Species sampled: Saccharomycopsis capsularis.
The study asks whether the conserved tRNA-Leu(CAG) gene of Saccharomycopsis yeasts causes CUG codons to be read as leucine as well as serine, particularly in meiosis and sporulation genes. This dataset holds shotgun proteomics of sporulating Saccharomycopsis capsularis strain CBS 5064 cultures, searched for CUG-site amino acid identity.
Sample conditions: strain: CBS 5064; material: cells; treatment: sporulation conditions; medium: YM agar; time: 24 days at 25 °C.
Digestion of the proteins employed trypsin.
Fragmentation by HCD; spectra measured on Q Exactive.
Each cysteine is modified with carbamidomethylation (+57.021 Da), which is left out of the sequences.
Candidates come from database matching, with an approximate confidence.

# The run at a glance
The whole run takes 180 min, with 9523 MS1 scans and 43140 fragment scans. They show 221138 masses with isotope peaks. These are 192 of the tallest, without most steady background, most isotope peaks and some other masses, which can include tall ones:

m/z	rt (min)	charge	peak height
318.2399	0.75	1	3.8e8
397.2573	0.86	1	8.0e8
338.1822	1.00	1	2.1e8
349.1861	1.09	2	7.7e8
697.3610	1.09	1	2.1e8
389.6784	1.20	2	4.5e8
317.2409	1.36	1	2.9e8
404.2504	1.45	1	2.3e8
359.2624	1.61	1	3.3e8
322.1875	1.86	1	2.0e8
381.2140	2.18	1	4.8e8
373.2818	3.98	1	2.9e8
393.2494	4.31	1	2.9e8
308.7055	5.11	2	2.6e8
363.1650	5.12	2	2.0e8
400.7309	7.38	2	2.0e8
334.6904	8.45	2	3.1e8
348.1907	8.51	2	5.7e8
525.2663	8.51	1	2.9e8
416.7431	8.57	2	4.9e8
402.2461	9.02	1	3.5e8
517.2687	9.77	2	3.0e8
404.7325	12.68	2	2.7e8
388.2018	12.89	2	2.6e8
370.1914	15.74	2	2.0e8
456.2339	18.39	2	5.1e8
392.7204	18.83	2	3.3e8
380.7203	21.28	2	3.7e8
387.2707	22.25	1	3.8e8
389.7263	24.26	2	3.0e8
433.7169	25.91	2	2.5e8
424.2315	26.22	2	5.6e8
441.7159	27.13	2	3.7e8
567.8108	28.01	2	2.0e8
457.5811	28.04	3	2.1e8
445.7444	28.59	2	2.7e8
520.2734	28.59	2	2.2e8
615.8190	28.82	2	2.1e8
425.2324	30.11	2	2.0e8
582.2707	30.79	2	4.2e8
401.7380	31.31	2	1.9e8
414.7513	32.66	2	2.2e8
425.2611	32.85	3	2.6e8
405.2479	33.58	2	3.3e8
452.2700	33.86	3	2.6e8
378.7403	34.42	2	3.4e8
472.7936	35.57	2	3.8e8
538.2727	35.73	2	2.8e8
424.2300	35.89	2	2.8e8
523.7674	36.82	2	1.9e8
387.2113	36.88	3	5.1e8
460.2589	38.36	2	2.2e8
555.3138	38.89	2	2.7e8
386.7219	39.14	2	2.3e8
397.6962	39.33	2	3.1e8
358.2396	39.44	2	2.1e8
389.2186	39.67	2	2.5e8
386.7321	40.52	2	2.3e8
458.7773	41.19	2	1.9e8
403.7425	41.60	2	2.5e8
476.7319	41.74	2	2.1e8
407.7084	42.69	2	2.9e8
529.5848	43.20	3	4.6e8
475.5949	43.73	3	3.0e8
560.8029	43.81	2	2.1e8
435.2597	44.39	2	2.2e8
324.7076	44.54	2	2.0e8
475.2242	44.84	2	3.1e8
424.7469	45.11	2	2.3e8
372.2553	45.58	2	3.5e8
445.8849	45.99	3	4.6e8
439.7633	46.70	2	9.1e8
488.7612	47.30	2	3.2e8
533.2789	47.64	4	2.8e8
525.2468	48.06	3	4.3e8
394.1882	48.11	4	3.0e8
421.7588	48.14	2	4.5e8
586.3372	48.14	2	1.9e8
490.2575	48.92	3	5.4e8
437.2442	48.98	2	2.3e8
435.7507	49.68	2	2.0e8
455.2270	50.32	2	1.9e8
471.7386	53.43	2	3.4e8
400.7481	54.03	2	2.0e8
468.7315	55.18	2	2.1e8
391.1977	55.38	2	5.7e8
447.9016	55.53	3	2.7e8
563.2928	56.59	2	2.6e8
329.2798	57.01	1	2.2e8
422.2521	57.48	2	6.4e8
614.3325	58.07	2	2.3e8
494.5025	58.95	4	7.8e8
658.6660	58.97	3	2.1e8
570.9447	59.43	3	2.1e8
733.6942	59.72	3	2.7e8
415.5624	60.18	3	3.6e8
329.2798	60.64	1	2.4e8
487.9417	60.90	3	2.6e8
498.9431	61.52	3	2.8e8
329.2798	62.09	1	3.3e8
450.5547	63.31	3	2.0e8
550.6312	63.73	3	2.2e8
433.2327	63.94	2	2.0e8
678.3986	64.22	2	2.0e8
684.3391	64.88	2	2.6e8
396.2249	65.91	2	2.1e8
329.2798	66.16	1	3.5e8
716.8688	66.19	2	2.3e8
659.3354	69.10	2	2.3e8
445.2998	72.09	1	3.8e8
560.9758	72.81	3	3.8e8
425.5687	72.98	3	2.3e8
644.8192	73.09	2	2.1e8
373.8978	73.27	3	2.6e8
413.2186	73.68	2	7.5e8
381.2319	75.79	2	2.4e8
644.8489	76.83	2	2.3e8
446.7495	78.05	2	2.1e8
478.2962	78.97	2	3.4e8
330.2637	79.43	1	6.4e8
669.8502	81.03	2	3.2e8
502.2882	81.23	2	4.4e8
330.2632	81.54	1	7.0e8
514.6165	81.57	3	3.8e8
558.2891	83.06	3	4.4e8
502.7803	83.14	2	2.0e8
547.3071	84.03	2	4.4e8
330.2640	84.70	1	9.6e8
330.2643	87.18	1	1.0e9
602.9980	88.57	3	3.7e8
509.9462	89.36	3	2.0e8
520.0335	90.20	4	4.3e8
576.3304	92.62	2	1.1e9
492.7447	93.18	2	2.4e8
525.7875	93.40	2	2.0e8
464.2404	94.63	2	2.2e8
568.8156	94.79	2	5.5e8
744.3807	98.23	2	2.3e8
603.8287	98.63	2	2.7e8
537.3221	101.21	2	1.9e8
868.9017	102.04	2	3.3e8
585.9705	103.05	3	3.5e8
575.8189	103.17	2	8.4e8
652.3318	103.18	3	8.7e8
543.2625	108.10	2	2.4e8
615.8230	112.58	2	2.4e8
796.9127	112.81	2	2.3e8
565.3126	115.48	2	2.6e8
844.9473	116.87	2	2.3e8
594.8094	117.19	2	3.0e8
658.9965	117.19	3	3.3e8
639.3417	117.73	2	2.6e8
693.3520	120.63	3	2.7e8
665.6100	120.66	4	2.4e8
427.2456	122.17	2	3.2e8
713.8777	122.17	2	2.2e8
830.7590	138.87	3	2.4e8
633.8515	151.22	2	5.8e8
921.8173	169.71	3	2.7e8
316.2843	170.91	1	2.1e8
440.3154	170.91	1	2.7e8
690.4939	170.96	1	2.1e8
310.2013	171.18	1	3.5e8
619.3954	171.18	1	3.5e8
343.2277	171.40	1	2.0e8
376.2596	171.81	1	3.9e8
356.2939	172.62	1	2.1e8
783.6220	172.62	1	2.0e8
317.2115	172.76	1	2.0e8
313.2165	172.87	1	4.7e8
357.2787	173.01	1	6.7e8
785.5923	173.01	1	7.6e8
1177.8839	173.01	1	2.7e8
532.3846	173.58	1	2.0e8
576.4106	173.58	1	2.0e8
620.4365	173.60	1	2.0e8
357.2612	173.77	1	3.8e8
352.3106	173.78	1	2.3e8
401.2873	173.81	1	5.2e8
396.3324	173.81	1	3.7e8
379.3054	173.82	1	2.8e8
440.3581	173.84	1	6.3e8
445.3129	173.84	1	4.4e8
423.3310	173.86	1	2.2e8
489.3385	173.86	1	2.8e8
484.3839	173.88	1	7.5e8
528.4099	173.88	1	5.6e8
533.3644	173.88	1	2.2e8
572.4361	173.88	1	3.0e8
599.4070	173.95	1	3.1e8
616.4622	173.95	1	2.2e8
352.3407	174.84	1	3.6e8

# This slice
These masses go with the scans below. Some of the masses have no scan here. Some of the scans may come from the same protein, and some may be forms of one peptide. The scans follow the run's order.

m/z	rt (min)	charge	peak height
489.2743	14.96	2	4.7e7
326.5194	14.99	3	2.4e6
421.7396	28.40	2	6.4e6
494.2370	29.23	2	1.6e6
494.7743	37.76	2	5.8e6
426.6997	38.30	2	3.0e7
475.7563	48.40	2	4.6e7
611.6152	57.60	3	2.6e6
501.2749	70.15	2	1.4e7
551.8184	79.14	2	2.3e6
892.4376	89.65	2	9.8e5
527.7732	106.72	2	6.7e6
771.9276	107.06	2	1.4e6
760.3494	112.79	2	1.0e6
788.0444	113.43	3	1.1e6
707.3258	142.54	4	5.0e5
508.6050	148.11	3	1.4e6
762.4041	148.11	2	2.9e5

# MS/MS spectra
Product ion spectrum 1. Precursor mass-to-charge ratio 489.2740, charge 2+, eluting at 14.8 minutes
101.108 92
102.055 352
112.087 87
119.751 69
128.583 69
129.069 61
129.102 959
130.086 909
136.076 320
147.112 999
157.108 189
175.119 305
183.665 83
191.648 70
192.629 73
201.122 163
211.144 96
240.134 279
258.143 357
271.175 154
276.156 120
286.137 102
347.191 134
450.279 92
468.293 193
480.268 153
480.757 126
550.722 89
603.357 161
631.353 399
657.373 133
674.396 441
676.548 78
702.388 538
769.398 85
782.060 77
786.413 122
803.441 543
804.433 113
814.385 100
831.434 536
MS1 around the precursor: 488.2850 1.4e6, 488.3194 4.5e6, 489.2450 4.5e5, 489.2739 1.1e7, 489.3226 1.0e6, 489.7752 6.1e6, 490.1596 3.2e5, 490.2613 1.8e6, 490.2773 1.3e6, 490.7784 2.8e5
Putative peptide: RPLTYAEK [0.95]
Peak annotations: 101.108 (imm K); 102.055 (imm E); 112.087 (imm R-NH3); 129.102 (y1-H2O); 130.086 (y1-NH3); 136.076 (imm Y); 147.112 (y1); 211.144 (internal PL); 258.143 (y2-H2O); 276.156 (y2); 347.191 (y3); 450.279 (b4-H2O); 468.293 (b4); 480.268 (prec-H2O^2+); 480.757 (prec-NH3^2+); 603.357 (a5); 631.353 (b5); 674.396 (a6); 702.388 (b6); 803.441 (a7); 831.434 (b7)

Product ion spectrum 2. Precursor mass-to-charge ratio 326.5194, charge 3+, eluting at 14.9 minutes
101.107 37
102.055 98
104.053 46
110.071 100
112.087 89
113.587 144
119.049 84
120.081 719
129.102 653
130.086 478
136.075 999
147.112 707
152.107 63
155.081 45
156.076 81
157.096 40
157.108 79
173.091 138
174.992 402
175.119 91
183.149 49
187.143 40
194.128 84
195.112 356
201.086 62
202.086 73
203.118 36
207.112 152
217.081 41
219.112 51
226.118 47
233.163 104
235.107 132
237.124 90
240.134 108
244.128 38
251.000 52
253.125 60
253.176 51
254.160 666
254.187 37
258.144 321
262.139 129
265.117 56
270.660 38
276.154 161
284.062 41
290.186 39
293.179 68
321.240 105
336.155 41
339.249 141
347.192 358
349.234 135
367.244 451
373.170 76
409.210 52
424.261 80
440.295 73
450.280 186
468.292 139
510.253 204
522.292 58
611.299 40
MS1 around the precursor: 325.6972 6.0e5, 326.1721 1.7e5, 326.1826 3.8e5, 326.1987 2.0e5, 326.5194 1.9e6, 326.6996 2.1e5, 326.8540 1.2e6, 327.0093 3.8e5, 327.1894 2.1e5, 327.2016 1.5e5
The same neutral mass as scan 1, in a different charge state and at about the same time. The peaks in common include scan 1's b4, y1, y2 and y3.
Putative peptide: RPLTYAEK [0.99]
Peak annotations: 101.107 (imm K); 102.055 (imm E); 112.087 (imm R-NH3); 129.102 (y1-H2O); 130.086 (y1-NH3); 136.075 (imm Y); 147.112 (y1); 173.091 (internal AE-CO); 175.119 (b3-H2O^2+); 201.086 (internal AE); 207.112 (internal YA-CO); 235.107 (internal YA); 237.124 (internal TY-CO); 254.160 (b2); 258.144 (y2-H2O); 265.117 (internal TY); 276.154 (y2); 336.155 (internal TYA); 339.249 (a3); 347.192 (y3); 349.234 (b3-H2O); 367.244 (b3); 440.295 (a4); 450.280 (b4-H2O); 468.292 (b4); 510.253 (y4); 611.299 (y5)

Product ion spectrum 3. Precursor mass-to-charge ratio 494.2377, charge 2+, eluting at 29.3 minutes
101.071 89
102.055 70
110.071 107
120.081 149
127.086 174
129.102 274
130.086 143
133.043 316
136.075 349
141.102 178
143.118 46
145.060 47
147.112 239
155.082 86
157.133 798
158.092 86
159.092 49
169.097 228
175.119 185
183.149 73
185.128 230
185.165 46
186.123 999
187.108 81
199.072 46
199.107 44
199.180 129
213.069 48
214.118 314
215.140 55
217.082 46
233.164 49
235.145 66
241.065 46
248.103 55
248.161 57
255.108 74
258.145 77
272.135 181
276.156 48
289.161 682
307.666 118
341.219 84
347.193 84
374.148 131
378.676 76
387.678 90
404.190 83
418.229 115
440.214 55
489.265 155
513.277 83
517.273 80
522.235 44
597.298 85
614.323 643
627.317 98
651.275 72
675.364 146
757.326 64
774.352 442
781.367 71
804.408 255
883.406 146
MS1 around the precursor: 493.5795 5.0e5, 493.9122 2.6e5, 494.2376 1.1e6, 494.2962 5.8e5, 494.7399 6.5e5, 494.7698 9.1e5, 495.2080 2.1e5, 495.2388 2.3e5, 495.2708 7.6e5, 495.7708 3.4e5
Putative peptide: NVCPLDNR [0.99]
Peak annotations: 133.043 (imm C(cam)); 158.092 (y1-NH3); 175.119 (y1); 186.123 (a2); 214.118 (b2); 272.135 (y2-NH3); 289.161 (y2); 307.666 (y5^2+); 374.148 (b3); 378.676 (y6-H2O^2+); 387.678 (y6^2+); 404.190 (y3); 440.214 (internal PLDN); 517.273 (y4); 597.298 (y5-NH3); 614.323 (y5); 757.326 (y6-NH3); 774.352 (y6)

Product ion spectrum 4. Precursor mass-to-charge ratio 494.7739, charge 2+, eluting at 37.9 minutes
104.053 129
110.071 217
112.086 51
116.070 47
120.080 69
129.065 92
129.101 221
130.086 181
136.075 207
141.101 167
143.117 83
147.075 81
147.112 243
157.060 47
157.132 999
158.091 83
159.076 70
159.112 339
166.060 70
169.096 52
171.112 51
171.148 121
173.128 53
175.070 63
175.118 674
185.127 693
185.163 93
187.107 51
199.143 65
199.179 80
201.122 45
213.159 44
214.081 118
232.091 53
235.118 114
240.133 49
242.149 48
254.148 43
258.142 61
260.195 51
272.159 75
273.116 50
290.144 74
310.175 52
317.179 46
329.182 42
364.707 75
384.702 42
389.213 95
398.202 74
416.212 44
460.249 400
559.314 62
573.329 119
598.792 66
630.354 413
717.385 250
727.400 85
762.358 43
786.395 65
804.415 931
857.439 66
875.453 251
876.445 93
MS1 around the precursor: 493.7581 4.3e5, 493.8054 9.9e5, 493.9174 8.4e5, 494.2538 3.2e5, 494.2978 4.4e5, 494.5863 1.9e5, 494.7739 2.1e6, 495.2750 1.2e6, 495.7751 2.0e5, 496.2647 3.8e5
Putative peptide: LASSGLAVDR [0.99]
Peak annotations: 112.086 (imm R-NH3); 143.117 (internal GL-CO); 147.075 (internal SS-CO); 157.060 (internal SS-H2O); 157.132 (a2); 158.091 (y1-NH3); 159.076 (internal AS); 171.112 (internal GL); 175.070 (internal SS); 175.118 (y1); 185.127 (b2); 214.081 (internal SSG-H2O); 232.091 (internal SSG); 240.133 (internal SGL-H2O); 242.149 (internal GLA); 254.148 (b3-H2O); 258.142 (internal SGL); 272.159 (b3); 273.116 (y2-NH3); 290.144 (y2); 329.182 (internal SGLA); 389.213 (y3); 398.202 (b5-H2O); 416.212 (b5); 460.249 (y4); 573.329 (y5); 630.354 (y6); 717.385 (y7); 804.415 (y8); 857.439 (y9-H2O); 875.453 (y9)

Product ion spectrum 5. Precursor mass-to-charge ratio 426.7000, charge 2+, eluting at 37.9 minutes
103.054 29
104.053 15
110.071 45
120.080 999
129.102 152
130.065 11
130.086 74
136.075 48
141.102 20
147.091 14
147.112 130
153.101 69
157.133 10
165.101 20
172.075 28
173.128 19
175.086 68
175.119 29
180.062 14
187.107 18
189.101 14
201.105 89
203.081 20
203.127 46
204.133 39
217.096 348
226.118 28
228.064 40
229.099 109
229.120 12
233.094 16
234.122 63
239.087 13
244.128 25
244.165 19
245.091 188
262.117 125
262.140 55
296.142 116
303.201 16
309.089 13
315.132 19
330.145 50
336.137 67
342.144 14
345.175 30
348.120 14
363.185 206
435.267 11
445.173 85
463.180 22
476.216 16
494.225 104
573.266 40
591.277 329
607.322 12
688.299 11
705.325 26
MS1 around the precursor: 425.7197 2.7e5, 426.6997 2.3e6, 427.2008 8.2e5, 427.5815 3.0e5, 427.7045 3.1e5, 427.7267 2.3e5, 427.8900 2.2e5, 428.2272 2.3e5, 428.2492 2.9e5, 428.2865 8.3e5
Putative peptide: FNPMTDK [0.99]
Peak annotations: 104.053 (imm M); 120.080 (imm F); 129.102 (y1-H2O); 130.086 (y1-NH3); 147.112 (y1); 201.105 (internal PM-CO); 229.099 (internal PM); 233.094 (internal MT); 234.122 (a2); 244.128 (y2-H2O); 245.091 (b2-NH3); 262.117 (b2); 262.140 (y2); 296.142 (y5^2+); 330.145 (internal PMT); 342.144 (b3-NH3); 345.175 (y3-H2O); 348.120 (internal MTD); 363.185 (y3); 445.173 (internal PMTD); 476.216 (y4-H2O); 494.225 (y4); 573.266 (y5-H2O); 591.277 (y5); 688.299 (y6-NH3); 705.325 (y6)

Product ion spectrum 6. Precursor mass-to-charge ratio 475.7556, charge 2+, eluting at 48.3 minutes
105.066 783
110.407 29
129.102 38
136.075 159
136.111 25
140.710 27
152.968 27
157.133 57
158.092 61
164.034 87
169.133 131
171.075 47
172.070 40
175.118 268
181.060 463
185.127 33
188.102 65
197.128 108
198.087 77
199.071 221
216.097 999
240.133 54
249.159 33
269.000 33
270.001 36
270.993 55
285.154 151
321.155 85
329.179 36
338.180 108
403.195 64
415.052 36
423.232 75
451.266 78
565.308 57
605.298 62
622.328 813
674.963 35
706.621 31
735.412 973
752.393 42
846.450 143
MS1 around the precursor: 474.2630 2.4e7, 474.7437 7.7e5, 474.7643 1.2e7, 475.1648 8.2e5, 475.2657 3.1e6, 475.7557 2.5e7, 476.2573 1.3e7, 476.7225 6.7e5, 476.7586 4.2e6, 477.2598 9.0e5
Putative peptide: SQLGNLYR [0.99]
Peak annotations: 136.075 (imm Y); 158.092 (y1-NH3); 172.070 (internal GN); 175.118 (y1); 188.102 (a2); 198.087 (b2-H2O); 199.071 (b2-NH3); 216.097 (b2); 285.154 (internal LGN); 321.155 (y2-NH3); 329.179 (b3); 338.180 (y2); 451.266 (y3); 565.308 (y4); 605.298 (y5-NH3); 622.328 (y5); 735.412 (y6); 846.450 (y7-NH3)

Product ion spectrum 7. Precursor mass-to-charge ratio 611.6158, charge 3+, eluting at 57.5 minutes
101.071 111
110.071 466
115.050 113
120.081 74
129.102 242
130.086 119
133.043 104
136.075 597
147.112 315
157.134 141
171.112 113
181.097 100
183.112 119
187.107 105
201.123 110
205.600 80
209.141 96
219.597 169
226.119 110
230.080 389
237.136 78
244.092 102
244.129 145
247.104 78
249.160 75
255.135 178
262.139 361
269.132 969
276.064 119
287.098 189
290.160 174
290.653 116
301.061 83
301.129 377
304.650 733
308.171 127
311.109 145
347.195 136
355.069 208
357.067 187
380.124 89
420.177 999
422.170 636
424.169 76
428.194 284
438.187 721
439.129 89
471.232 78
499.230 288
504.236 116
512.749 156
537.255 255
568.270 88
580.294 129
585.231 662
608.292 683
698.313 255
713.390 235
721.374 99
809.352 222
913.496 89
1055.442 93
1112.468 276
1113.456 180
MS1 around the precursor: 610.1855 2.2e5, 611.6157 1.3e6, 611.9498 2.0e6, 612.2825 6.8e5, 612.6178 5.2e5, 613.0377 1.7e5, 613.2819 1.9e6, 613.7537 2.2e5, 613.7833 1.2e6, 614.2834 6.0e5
Putative peptide: HYHVAIGGGDQLYCDK [0.99]
Peak annotations: 101.071 (imm Q); 110.071 (imm H); 115.050 (internal GG); 129.102 (y1-H2O); 130.086 (y1-NH3); 133.043 (imm C(cam)); 136.075 (imm Y); 147.112 (y1); 171.112 (internal VA); 209.141 (internal HV-CO); 219.597 (b3^2+); 237.136 (internal HV); 244.092 (internal DQ); 244.129 (y2-H2O); 262.139 (y2); 269.132 (b4^2+); 276.064 (internal CD); 287.098 (internal GGGD); 301.129 (b2); 304.650 (b5^2+); 308.171 (internal HVA); 420.177 (b3-H2O); 422.170 (y3); 438.187 (b3); 439.129 (internal YCD); 471.232 (internal YHVA); 504.236 (b10^2+); 537.255 (b4); 568.270 (b11^2+); 580.294 (a5); 585.231 (y4); 608.292 (b5); 698.313 (y5); 721.374 (b6); 809.352 (y6-NH3); 1055.442 (y9); 1112.468 (y10)

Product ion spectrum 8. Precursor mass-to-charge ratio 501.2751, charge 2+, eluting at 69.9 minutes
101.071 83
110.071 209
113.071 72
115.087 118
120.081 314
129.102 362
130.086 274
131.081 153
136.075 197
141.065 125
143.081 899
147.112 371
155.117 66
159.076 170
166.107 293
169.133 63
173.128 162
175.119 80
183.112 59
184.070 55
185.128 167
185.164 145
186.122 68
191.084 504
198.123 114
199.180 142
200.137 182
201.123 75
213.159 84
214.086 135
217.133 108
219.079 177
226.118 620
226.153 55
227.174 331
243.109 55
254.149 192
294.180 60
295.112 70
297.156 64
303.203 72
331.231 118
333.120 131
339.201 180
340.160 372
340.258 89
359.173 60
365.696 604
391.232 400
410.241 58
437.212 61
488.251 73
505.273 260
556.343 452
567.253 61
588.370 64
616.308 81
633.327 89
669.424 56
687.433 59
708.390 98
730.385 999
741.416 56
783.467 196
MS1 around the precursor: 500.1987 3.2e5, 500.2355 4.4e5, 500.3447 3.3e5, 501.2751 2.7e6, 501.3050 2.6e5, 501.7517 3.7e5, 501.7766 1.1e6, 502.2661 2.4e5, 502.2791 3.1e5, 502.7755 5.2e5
Putative peptide: SMNLPQLAK [0.80]
Peak annotations: 101.071 (imm Q); 129.102 (y1-H2O); 130.086 (y1-NH3); 147.112 (y1); 191.084 (a2); 200.137 (y2-H2O); 201.123 (y2-NH3); 219.079 (b2); 331.231 (y3); 333.120 (b3); 556.343 (y5); 669.424 (y6); 783.467 (y7)

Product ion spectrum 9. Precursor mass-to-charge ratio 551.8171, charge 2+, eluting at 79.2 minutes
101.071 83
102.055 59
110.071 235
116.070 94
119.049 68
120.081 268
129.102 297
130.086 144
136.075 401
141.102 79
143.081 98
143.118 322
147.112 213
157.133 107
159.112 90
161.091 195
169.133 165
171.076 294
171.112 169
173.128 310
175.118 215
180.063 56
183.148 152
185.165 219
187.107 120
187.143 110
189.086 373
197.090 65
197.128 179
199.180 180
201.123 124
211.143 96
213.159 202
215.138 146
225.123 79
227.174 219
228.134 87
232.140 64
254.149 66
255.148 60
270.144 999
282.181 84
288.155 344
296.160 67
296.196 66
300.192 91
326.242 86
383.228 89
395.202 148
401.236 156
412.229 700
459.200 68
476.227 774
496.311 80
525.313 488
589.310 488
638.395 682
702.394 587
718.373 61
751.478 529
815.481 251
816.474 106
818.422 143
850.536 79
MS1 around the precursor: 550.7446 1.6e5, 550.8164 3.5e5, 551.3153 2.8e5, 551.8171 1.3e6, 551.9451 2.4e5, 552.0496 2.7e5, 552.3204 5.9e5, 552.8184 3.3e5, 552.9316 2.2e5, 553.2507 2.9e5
Putative peptide: TSVLLLPM(ox)GR [0.99]
Peak annotations: 161.091 (a2); 171.076 (b2-H2O); 175.118 (y1); 189.086 (b2); 232.140 (y2); 270.144 (b3-H2O); 282.181 (internal SVL-H2O); 288.155 (b3); 300.192 (internal SVL); 326.242 (internal VLL); 383.228 (b4-H2O); 401.236 (b4); 412.229 (y4-CH4SO); 459.200 (y4-NH3); 476.227 (y4); 496.311 (b5-H2O); 525.313 (y5-CH4SO); 589.310 (y5); 638.395 (y6-CH4SO); 702.394 (y6); 751.478 (y7-CH4SO); 815.481 (y7)

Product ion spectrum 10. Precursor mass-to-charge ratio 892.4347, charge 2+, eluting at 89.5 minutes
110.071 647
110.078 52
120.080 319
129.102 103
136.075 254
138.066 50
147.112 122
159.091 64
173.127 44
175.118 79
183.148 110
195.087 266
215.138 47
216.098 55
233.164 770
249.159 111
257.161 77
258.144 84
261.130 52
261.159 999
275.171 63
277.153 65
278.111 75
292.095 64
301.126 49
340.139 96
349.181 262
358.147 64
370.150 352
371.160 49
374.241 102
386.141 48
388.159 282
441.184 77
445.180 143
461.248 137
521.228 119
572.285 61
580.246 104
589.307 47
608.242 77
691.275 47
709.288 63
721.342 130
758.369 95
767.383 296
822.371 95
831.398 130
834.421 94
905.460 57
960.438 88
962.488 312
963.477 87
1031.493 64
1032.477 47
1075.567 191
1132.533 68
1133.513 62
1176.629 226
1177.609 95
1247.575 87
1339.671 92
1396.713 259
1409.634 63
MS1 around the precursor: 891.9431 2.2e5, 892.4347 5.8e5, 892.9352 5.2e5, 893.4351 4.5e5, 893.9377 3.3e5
Putative peptide: SYHGYTLGALSIGDSSR [0.99]
Peak annotations: 110.071 (imm H); 136.075 (imm Y); 175.118 (y1); 195.087 (internal HG); 215.138 (internal TL); 258.144 (internal SIG); 301.126 (internal YH); 349.181 (y3); 358.147 (internal YHG); 370.150 (b3-H2O); 388.159 (b3); 445.180 (b4); 521.228 (y5); 580.246 (a5); 608.242 (b5); 691.275 (b6-H2O); 709.288 (b6); 721.342 (y7); 758.369 (y15-H2O^2+); 767.383 (y15^2+); 822.371 (b7); 834.421 (y8); 905.460 (y9); 962.488 (y10); 1075.567 (y11); 1132.533 (b11-H2O); 1339.671 (y13); 1396.713 (y14)

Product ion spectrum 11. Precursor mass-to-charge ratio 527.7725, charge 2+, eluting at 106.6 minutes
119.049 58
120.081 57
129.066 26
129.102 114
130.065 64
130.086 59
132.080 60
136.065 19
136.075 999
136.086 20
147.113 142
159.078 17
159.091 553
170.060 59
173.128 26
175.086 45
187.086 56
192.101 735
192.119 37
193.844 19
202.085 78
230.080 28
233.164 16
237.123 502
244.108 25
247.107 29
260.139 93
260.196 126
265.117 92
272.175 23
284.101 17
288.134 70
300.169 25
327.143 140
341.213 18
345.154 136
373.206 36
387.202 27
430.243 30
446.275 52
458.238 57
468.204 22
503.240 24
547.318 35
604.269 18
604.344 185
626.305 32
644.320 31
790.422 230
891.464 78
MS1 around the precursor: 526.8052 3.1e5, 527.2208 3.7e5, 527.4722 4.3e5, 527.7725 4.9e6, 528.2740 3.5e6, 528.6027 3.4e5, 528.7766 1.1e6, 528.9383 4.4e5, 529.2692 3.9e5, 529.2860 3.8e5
Putative peptide: YTWGTWLK [0.99]
Peak annotations: 129.102 (y1-H2O); 130.086 (y1-NH3); 136.075 (imm Y); 147.113 (y1); 159.091 (imm W); 237.123 (a2); 244.108 (internal WG); 247.107 (b2-H2O); 260.139 (internal TW-CO); 260.196 (y2); 265.117 (b2); 272.175 (internal WL-CO); 288.134 (internal TW); 300.169 (internal WL); 327.143 (internal TWG-H2O); 345.154 (internal TWG); 387.202 (y6-NH3^2+); 446.275 (y3); 458.238 (internal GTWL); 547.318 (y4); 604.344 (y5); 790.422 (y6); 891.464 (y7)

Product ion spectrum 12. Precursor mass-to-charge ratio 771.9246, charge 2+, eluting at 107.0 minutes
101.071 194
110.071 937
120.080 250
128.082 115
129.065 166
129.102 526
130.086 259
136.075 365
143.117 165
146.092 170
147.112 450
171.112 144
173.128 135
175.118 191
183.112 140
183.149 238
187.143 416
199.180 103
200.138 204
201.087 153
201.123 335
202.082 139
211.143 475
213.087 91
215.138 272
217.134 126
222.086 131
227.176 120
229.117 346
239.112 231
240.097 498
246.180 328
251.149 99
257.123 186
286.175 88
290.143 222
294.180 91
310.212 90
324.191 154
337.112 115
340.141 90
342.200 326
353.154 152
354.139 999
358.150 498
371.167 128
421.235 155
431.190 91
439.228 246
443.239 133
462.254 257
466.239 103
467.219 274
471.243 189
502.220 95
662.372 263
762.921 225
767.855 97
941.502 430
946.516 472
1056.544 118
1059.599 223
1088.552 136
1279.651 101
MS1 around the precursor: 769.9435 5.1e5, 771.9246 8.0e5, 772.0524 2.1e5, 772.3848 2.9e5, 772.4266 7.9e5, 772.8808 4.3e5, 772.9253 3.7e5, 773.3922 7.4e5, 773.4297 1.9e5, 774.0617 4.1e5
Putative peptide: QQNLLGNISITDVK [0.99]
Peak annotations: 101.071 (a1); 129.102 (y1-H2O); 130.086 (y1-NH3); 147.112 (y1); 239.112 (b2-H2O); 240.097 (b2-NH3); 246.180 (y2); 257.123 (b2); 353.154 (b3-H2O); 354.139 (b3-NH3); 371.167 (b3); 462.254 (y4); 466.239 (b4-H2O); 467.219 (b4-NH3); 662.372 (y6); 762.921 (prec-H2O^2+); 946.516 (y9); 1059.599 (y10); 1279.651 (b12-H2O)

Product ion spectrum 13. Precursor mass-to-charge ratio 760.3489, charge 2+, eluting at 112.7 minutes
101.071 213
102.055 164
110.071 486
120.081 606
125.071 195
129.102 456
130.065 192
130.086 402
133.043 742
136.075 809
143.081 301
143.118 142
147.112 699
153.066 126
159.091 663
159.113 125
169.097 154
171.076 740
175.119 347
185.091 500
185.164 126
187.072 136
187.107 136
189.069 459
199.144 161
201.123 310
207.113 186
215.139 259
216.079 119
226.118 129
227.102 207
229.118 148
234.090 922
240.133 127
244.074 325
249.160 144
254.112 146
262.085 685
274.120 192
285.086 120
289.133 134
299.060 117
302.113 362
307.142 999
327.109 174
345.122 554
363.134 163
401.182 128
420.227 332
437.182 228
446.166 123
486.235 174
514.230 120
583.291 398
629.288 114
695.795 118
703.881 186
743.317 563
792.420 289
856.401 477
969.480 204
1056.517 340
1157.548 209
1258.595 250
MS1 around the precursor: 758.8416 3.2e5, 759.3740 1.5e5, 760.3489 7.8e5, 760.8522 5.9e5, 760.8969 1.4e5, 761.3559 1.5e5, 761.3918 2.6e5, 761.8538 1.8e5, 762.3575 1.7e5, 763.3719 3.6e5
Putative peptide: CTTTSLLCYLCK [0.99]
Peak annotations: 129.102 (y1-H2O); 130.086 (y1-NH3); 133.043 (a1); 136.075 (imm Y); 147.112 (y1); 201.123 (internal SL); 234.090 (a2); 244.074 (b2-H2O); 262.085 (b2); 274.120 (internal LC); 289.133 (y2-H2O); 307.142 (y2); 345.122 (b3-H2O); 363.134 (b3); 420.227 (y3); 437.182 (internal LCY); 446.166 (b4-H2O); 583.291 (y4); 743.317 (y5); 856.401 (y6); 969.480 (y7); 1056.517 (y8); 1157.548 (y9); 1258.595 (y10)

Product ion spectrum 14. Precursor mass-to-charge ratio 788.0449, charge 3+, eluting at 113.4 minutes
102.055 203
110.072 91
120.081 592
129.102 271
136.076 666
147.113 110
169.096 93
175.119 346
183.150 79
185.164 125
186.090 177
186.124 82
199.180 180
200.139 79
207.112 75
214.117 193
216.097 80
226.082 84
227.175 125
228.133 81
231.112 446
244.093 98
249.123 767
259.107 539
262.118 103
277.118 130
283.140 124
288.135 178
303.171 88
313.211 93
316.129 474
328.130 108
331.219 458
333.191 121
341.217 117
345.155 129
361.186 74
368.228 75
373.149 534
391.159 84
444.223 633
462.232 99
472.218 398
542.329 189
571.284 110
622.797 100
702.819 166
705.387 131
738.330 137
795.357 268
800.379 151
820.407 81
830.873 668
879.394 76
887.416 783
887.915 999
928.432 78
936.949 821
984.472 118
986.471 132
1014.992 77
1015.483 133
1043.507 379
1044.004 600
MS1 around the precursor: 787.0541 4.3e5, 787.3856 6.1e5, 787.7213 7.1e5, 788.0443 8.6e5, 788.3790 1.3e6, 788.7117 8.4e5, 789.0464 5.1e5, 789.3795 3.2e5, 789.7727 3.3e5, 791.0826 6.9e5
Putative peptide: EFGGVVLANACGPCIGQWDRR [0.99]
Peak annotations: 102.055 (a1); 120.081 (imm F); 175.119 (y1); 214.117 (internal GGV); 249.123 (a2); 259.107 (b2-H2O); 262.118 (internal FGG); 277.118 (b2); 313.211 (y2-H2O); 316.129 (b3-H2O); 331.219 (y2); 361.186 (internal FGGV); 373.149 (b4-H2O); 391.159 (b4); 472.218 (b5-H2O); 571.284 (b6-H2O); 622.797 (y10^2+); 702.819 (y11^2+); 738.330 (y12^2+); 795.357 (y13^2+); 800.379 (y6-NH3); 830.873 (y14^2+); 887.416 (y15^2+); 887.915 (y15^2+ isotope); 928.432 (y16-NH3^2+); 936.949 (y16^2+); 986.471 (y17^2+); 1014.992 (y18^2+); 1043.507 (y19^2+); 1044.004 (y19^2+ isotope)

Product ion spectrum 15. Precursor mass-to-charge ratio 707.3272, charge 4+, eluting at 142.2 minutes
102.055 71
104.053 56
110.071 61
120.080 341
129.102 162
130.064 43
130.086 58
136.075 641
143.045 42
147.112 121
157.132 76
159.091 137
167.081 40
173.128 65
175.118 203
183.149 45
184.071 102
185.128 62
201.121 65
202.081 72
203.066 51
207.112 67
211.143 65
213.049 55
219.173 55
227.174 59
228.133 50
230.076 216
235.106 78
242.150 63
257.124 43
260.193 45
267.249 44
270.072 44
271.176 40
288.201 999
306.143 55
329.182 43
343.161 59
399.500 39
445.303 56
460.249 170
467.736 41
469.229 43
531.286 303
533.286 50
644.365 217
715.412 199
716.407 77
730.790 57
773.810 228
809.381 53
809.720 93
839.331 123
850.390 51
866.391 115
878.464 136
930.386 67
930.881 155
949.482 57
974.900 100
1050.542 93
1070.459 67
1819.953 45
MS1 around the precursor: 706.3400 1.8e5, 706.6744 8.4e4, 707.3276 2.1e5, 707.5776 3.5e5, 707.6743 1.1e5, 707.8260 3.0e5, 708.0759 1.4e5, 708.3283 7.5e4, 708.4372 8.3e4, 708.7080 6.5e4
Putative peptide: NDGNPATHAFVASPEMVTAYAIAGDLR with a potassium ion in place of a proton (+37.956 Da); the site is not settled [0.40]
Peak annotations: 104.053 (imm M); 110.071 (imm H); 120.080 (imm F); 136.075 (imm Y); 157.132 (internal AI-CO); 173.128 (internal VT-CO); 175.118 (y1); 185.128 (internal AI); 201.121 (internal VT); 202.081 (a2); 207.112 (internal AY-CO); 213.049 (b2-NH3); 230.076 (b2); 235.106 (internal AY); 242.150 (internal IAG); 270.072 (b3-NH3); 271.176 (y2-NH3); 288.201 (y2); 306.143 (internal AYA); 460.249 (y4); 531.286 (y5); 644.365 (y6); 715.412 (y7); 773.810 (b15^2+); 809.381 (y23^3+); 809.720 (y23^3+ isotope); 839.331 (b16^2+); 866.391 (y25^3+); 878.464 (y8); 930.386 (b18-H2O^2+); 930.881 (b18-NH3^2+); 949.482 (y9); 974.900 (b19^2+); 1050.542 (y10)

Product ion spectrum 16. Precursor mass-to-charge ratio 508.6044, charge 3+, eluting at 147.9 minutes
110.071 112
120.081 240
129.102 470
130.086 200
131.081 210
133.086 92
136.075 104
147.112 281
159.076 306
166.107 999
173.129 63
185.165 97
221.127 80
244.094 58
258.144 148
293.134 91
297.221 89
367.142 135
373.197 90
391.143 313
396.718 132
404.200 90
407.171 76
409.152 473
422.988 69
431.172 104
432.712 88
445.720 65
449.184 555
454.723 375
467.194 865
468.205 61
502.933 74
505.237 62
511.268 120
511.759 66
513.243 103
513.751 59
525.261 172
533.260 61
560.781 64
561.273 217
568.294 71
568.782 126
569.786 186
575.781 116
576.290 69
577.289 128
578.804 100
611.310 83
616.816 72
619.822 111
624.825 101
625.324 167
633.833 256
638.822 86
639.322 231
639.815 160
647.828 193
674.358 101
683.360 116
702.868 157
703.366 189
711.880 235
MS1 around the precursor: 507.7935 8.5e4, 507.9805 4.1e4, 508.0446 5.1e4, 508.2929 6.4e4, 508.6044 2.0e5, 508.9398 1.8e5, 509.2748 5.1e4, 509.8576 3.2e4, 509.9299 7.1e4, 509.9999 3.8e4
Putative peptide: SAVLKIEELNLEK with a calcium ion in place of two protons (+37.947 Da); the site is not settled [0.90]
Peak annotations: 129.102 (y1-H2O); 130.086 (y1-NH3); 131.081 (a2); 147.112 (y1); 159.076 (b2); 258.144 (b3); 445.720 (b8-H2O^2+); 454.723 (b8^2+); 502.933 (prec-NH3^3+); 511.268 (b9^2+); 513.243 (y8^2+); 568.782 (y9-NH3^2+); 577.289 (y9^2+); 624.825 (b11^2+); 625.324 (y10-NH3^2+); 633.833 (y10^2+); 674.358 (y11-H2O^2+); 683.360 (y11^2+)

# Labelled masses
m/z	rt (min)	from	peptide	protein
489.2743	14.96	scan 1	RPLTYAEK	Aconitate hydratase, mitochondrial (A0AAV5QMB7)
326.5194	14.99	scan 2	RPLTYAEK	Aconitate hydratase, mitochondrial (A0AAV5QMB7)
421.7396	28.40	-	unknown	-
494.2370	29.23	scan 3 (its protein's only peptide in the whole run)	NVCPLDNR	SCF ubiquitin ligase complex subunit (A0AAV5QPI7) (rests on one peptide)
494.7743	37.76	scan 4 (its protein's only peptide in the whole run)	LASSGLAVDR	Carnitine O-acetyltransferase, mitochondrial (A0AAV5QPY3) (rests on one peptide)
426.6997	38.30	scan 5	FNPMTDK	Aconitate hydratase, mitochondrial (A0AAV5QMB7)
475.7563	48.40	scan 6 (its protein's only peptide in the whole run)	SQLGNLYR	Nuclear transport factor 2 (A0AAV5QTQ3) (rests on one peptide)
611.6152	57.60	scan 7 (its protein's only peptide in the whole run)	HYHVAIGGGDQLYCDK	PhoD-like phosphatase domain-containing protein (A0AAV5QUZ6) (rests on one peptide)
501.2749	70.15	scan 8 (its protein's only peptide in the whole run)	SMNLPQLAK (uncertain)	ESCRT-III subunit protein (A0AAV5QDM8), if the peptide is right (rests on one peptide)
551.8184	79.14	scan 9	TSVLLLPM(ox)GR	Metallodipeptidase (A0AAV5QEC6)
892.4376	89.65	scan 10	SYHGYTLGALSIGDSSR	Aminotransferase (A0AAV5QS25)
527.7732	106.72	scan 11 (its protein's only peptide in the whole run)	YTWGTWLK	Altered inheritance of mitochondria protein 9, mitochondrial (A0AAV5QFW1) (rests on one peptide)
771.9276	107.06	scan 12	QQNLLGNISITDVK	Sds23 protein (A0AAV5QLB4)
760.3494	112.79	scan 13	CTTTSLLCYLCK	CDP-diacylglycerol--inositol 3-phosphatidyltransferase (A0AAV5QFX5)
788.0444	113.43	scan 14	EFGGVVLANACGPCIGQWDRR	Aconitate hydratase, mitochondrial (A0AAV5QMB7)
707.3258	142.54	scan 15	NDGNPATHAFVASPEMVTAYAIAGDLR with a potassium ion in place of a proton (+37.956 Da); the site is not settled (only a guess)	Aconitate hydratase, mitochondrial (A0AAV5QMB7), if the peptide is right
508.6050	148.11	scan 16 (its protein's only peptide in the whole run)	SAVLKIEELNLEK plus a calcium ion in place of two protons (+37.947 Da), site not determined	Hsp70 family chaperone (A0AAV5QSQ6) (rests on one peptide)
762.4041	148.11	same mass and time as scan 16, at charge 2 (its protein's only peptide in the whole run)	SAVLKIEELNLEK + a calcium ion in place of two protons (+37.947 Da) (site open)	Hsp70 family chaperone (A0AAV5QSQ6) (rests on one peptide)

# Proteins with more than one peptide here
- Scans 1, 2, 5 and 14: 3 peptides of Aconitate hydratase, mitochondrial (DASC09_030410, A0AAV5QMB7, Saccharomycopsis crataegensis). These scans cover residues 62-69, 440-460 and 509-515 of its 784 residues. Scan 15 may belong here too.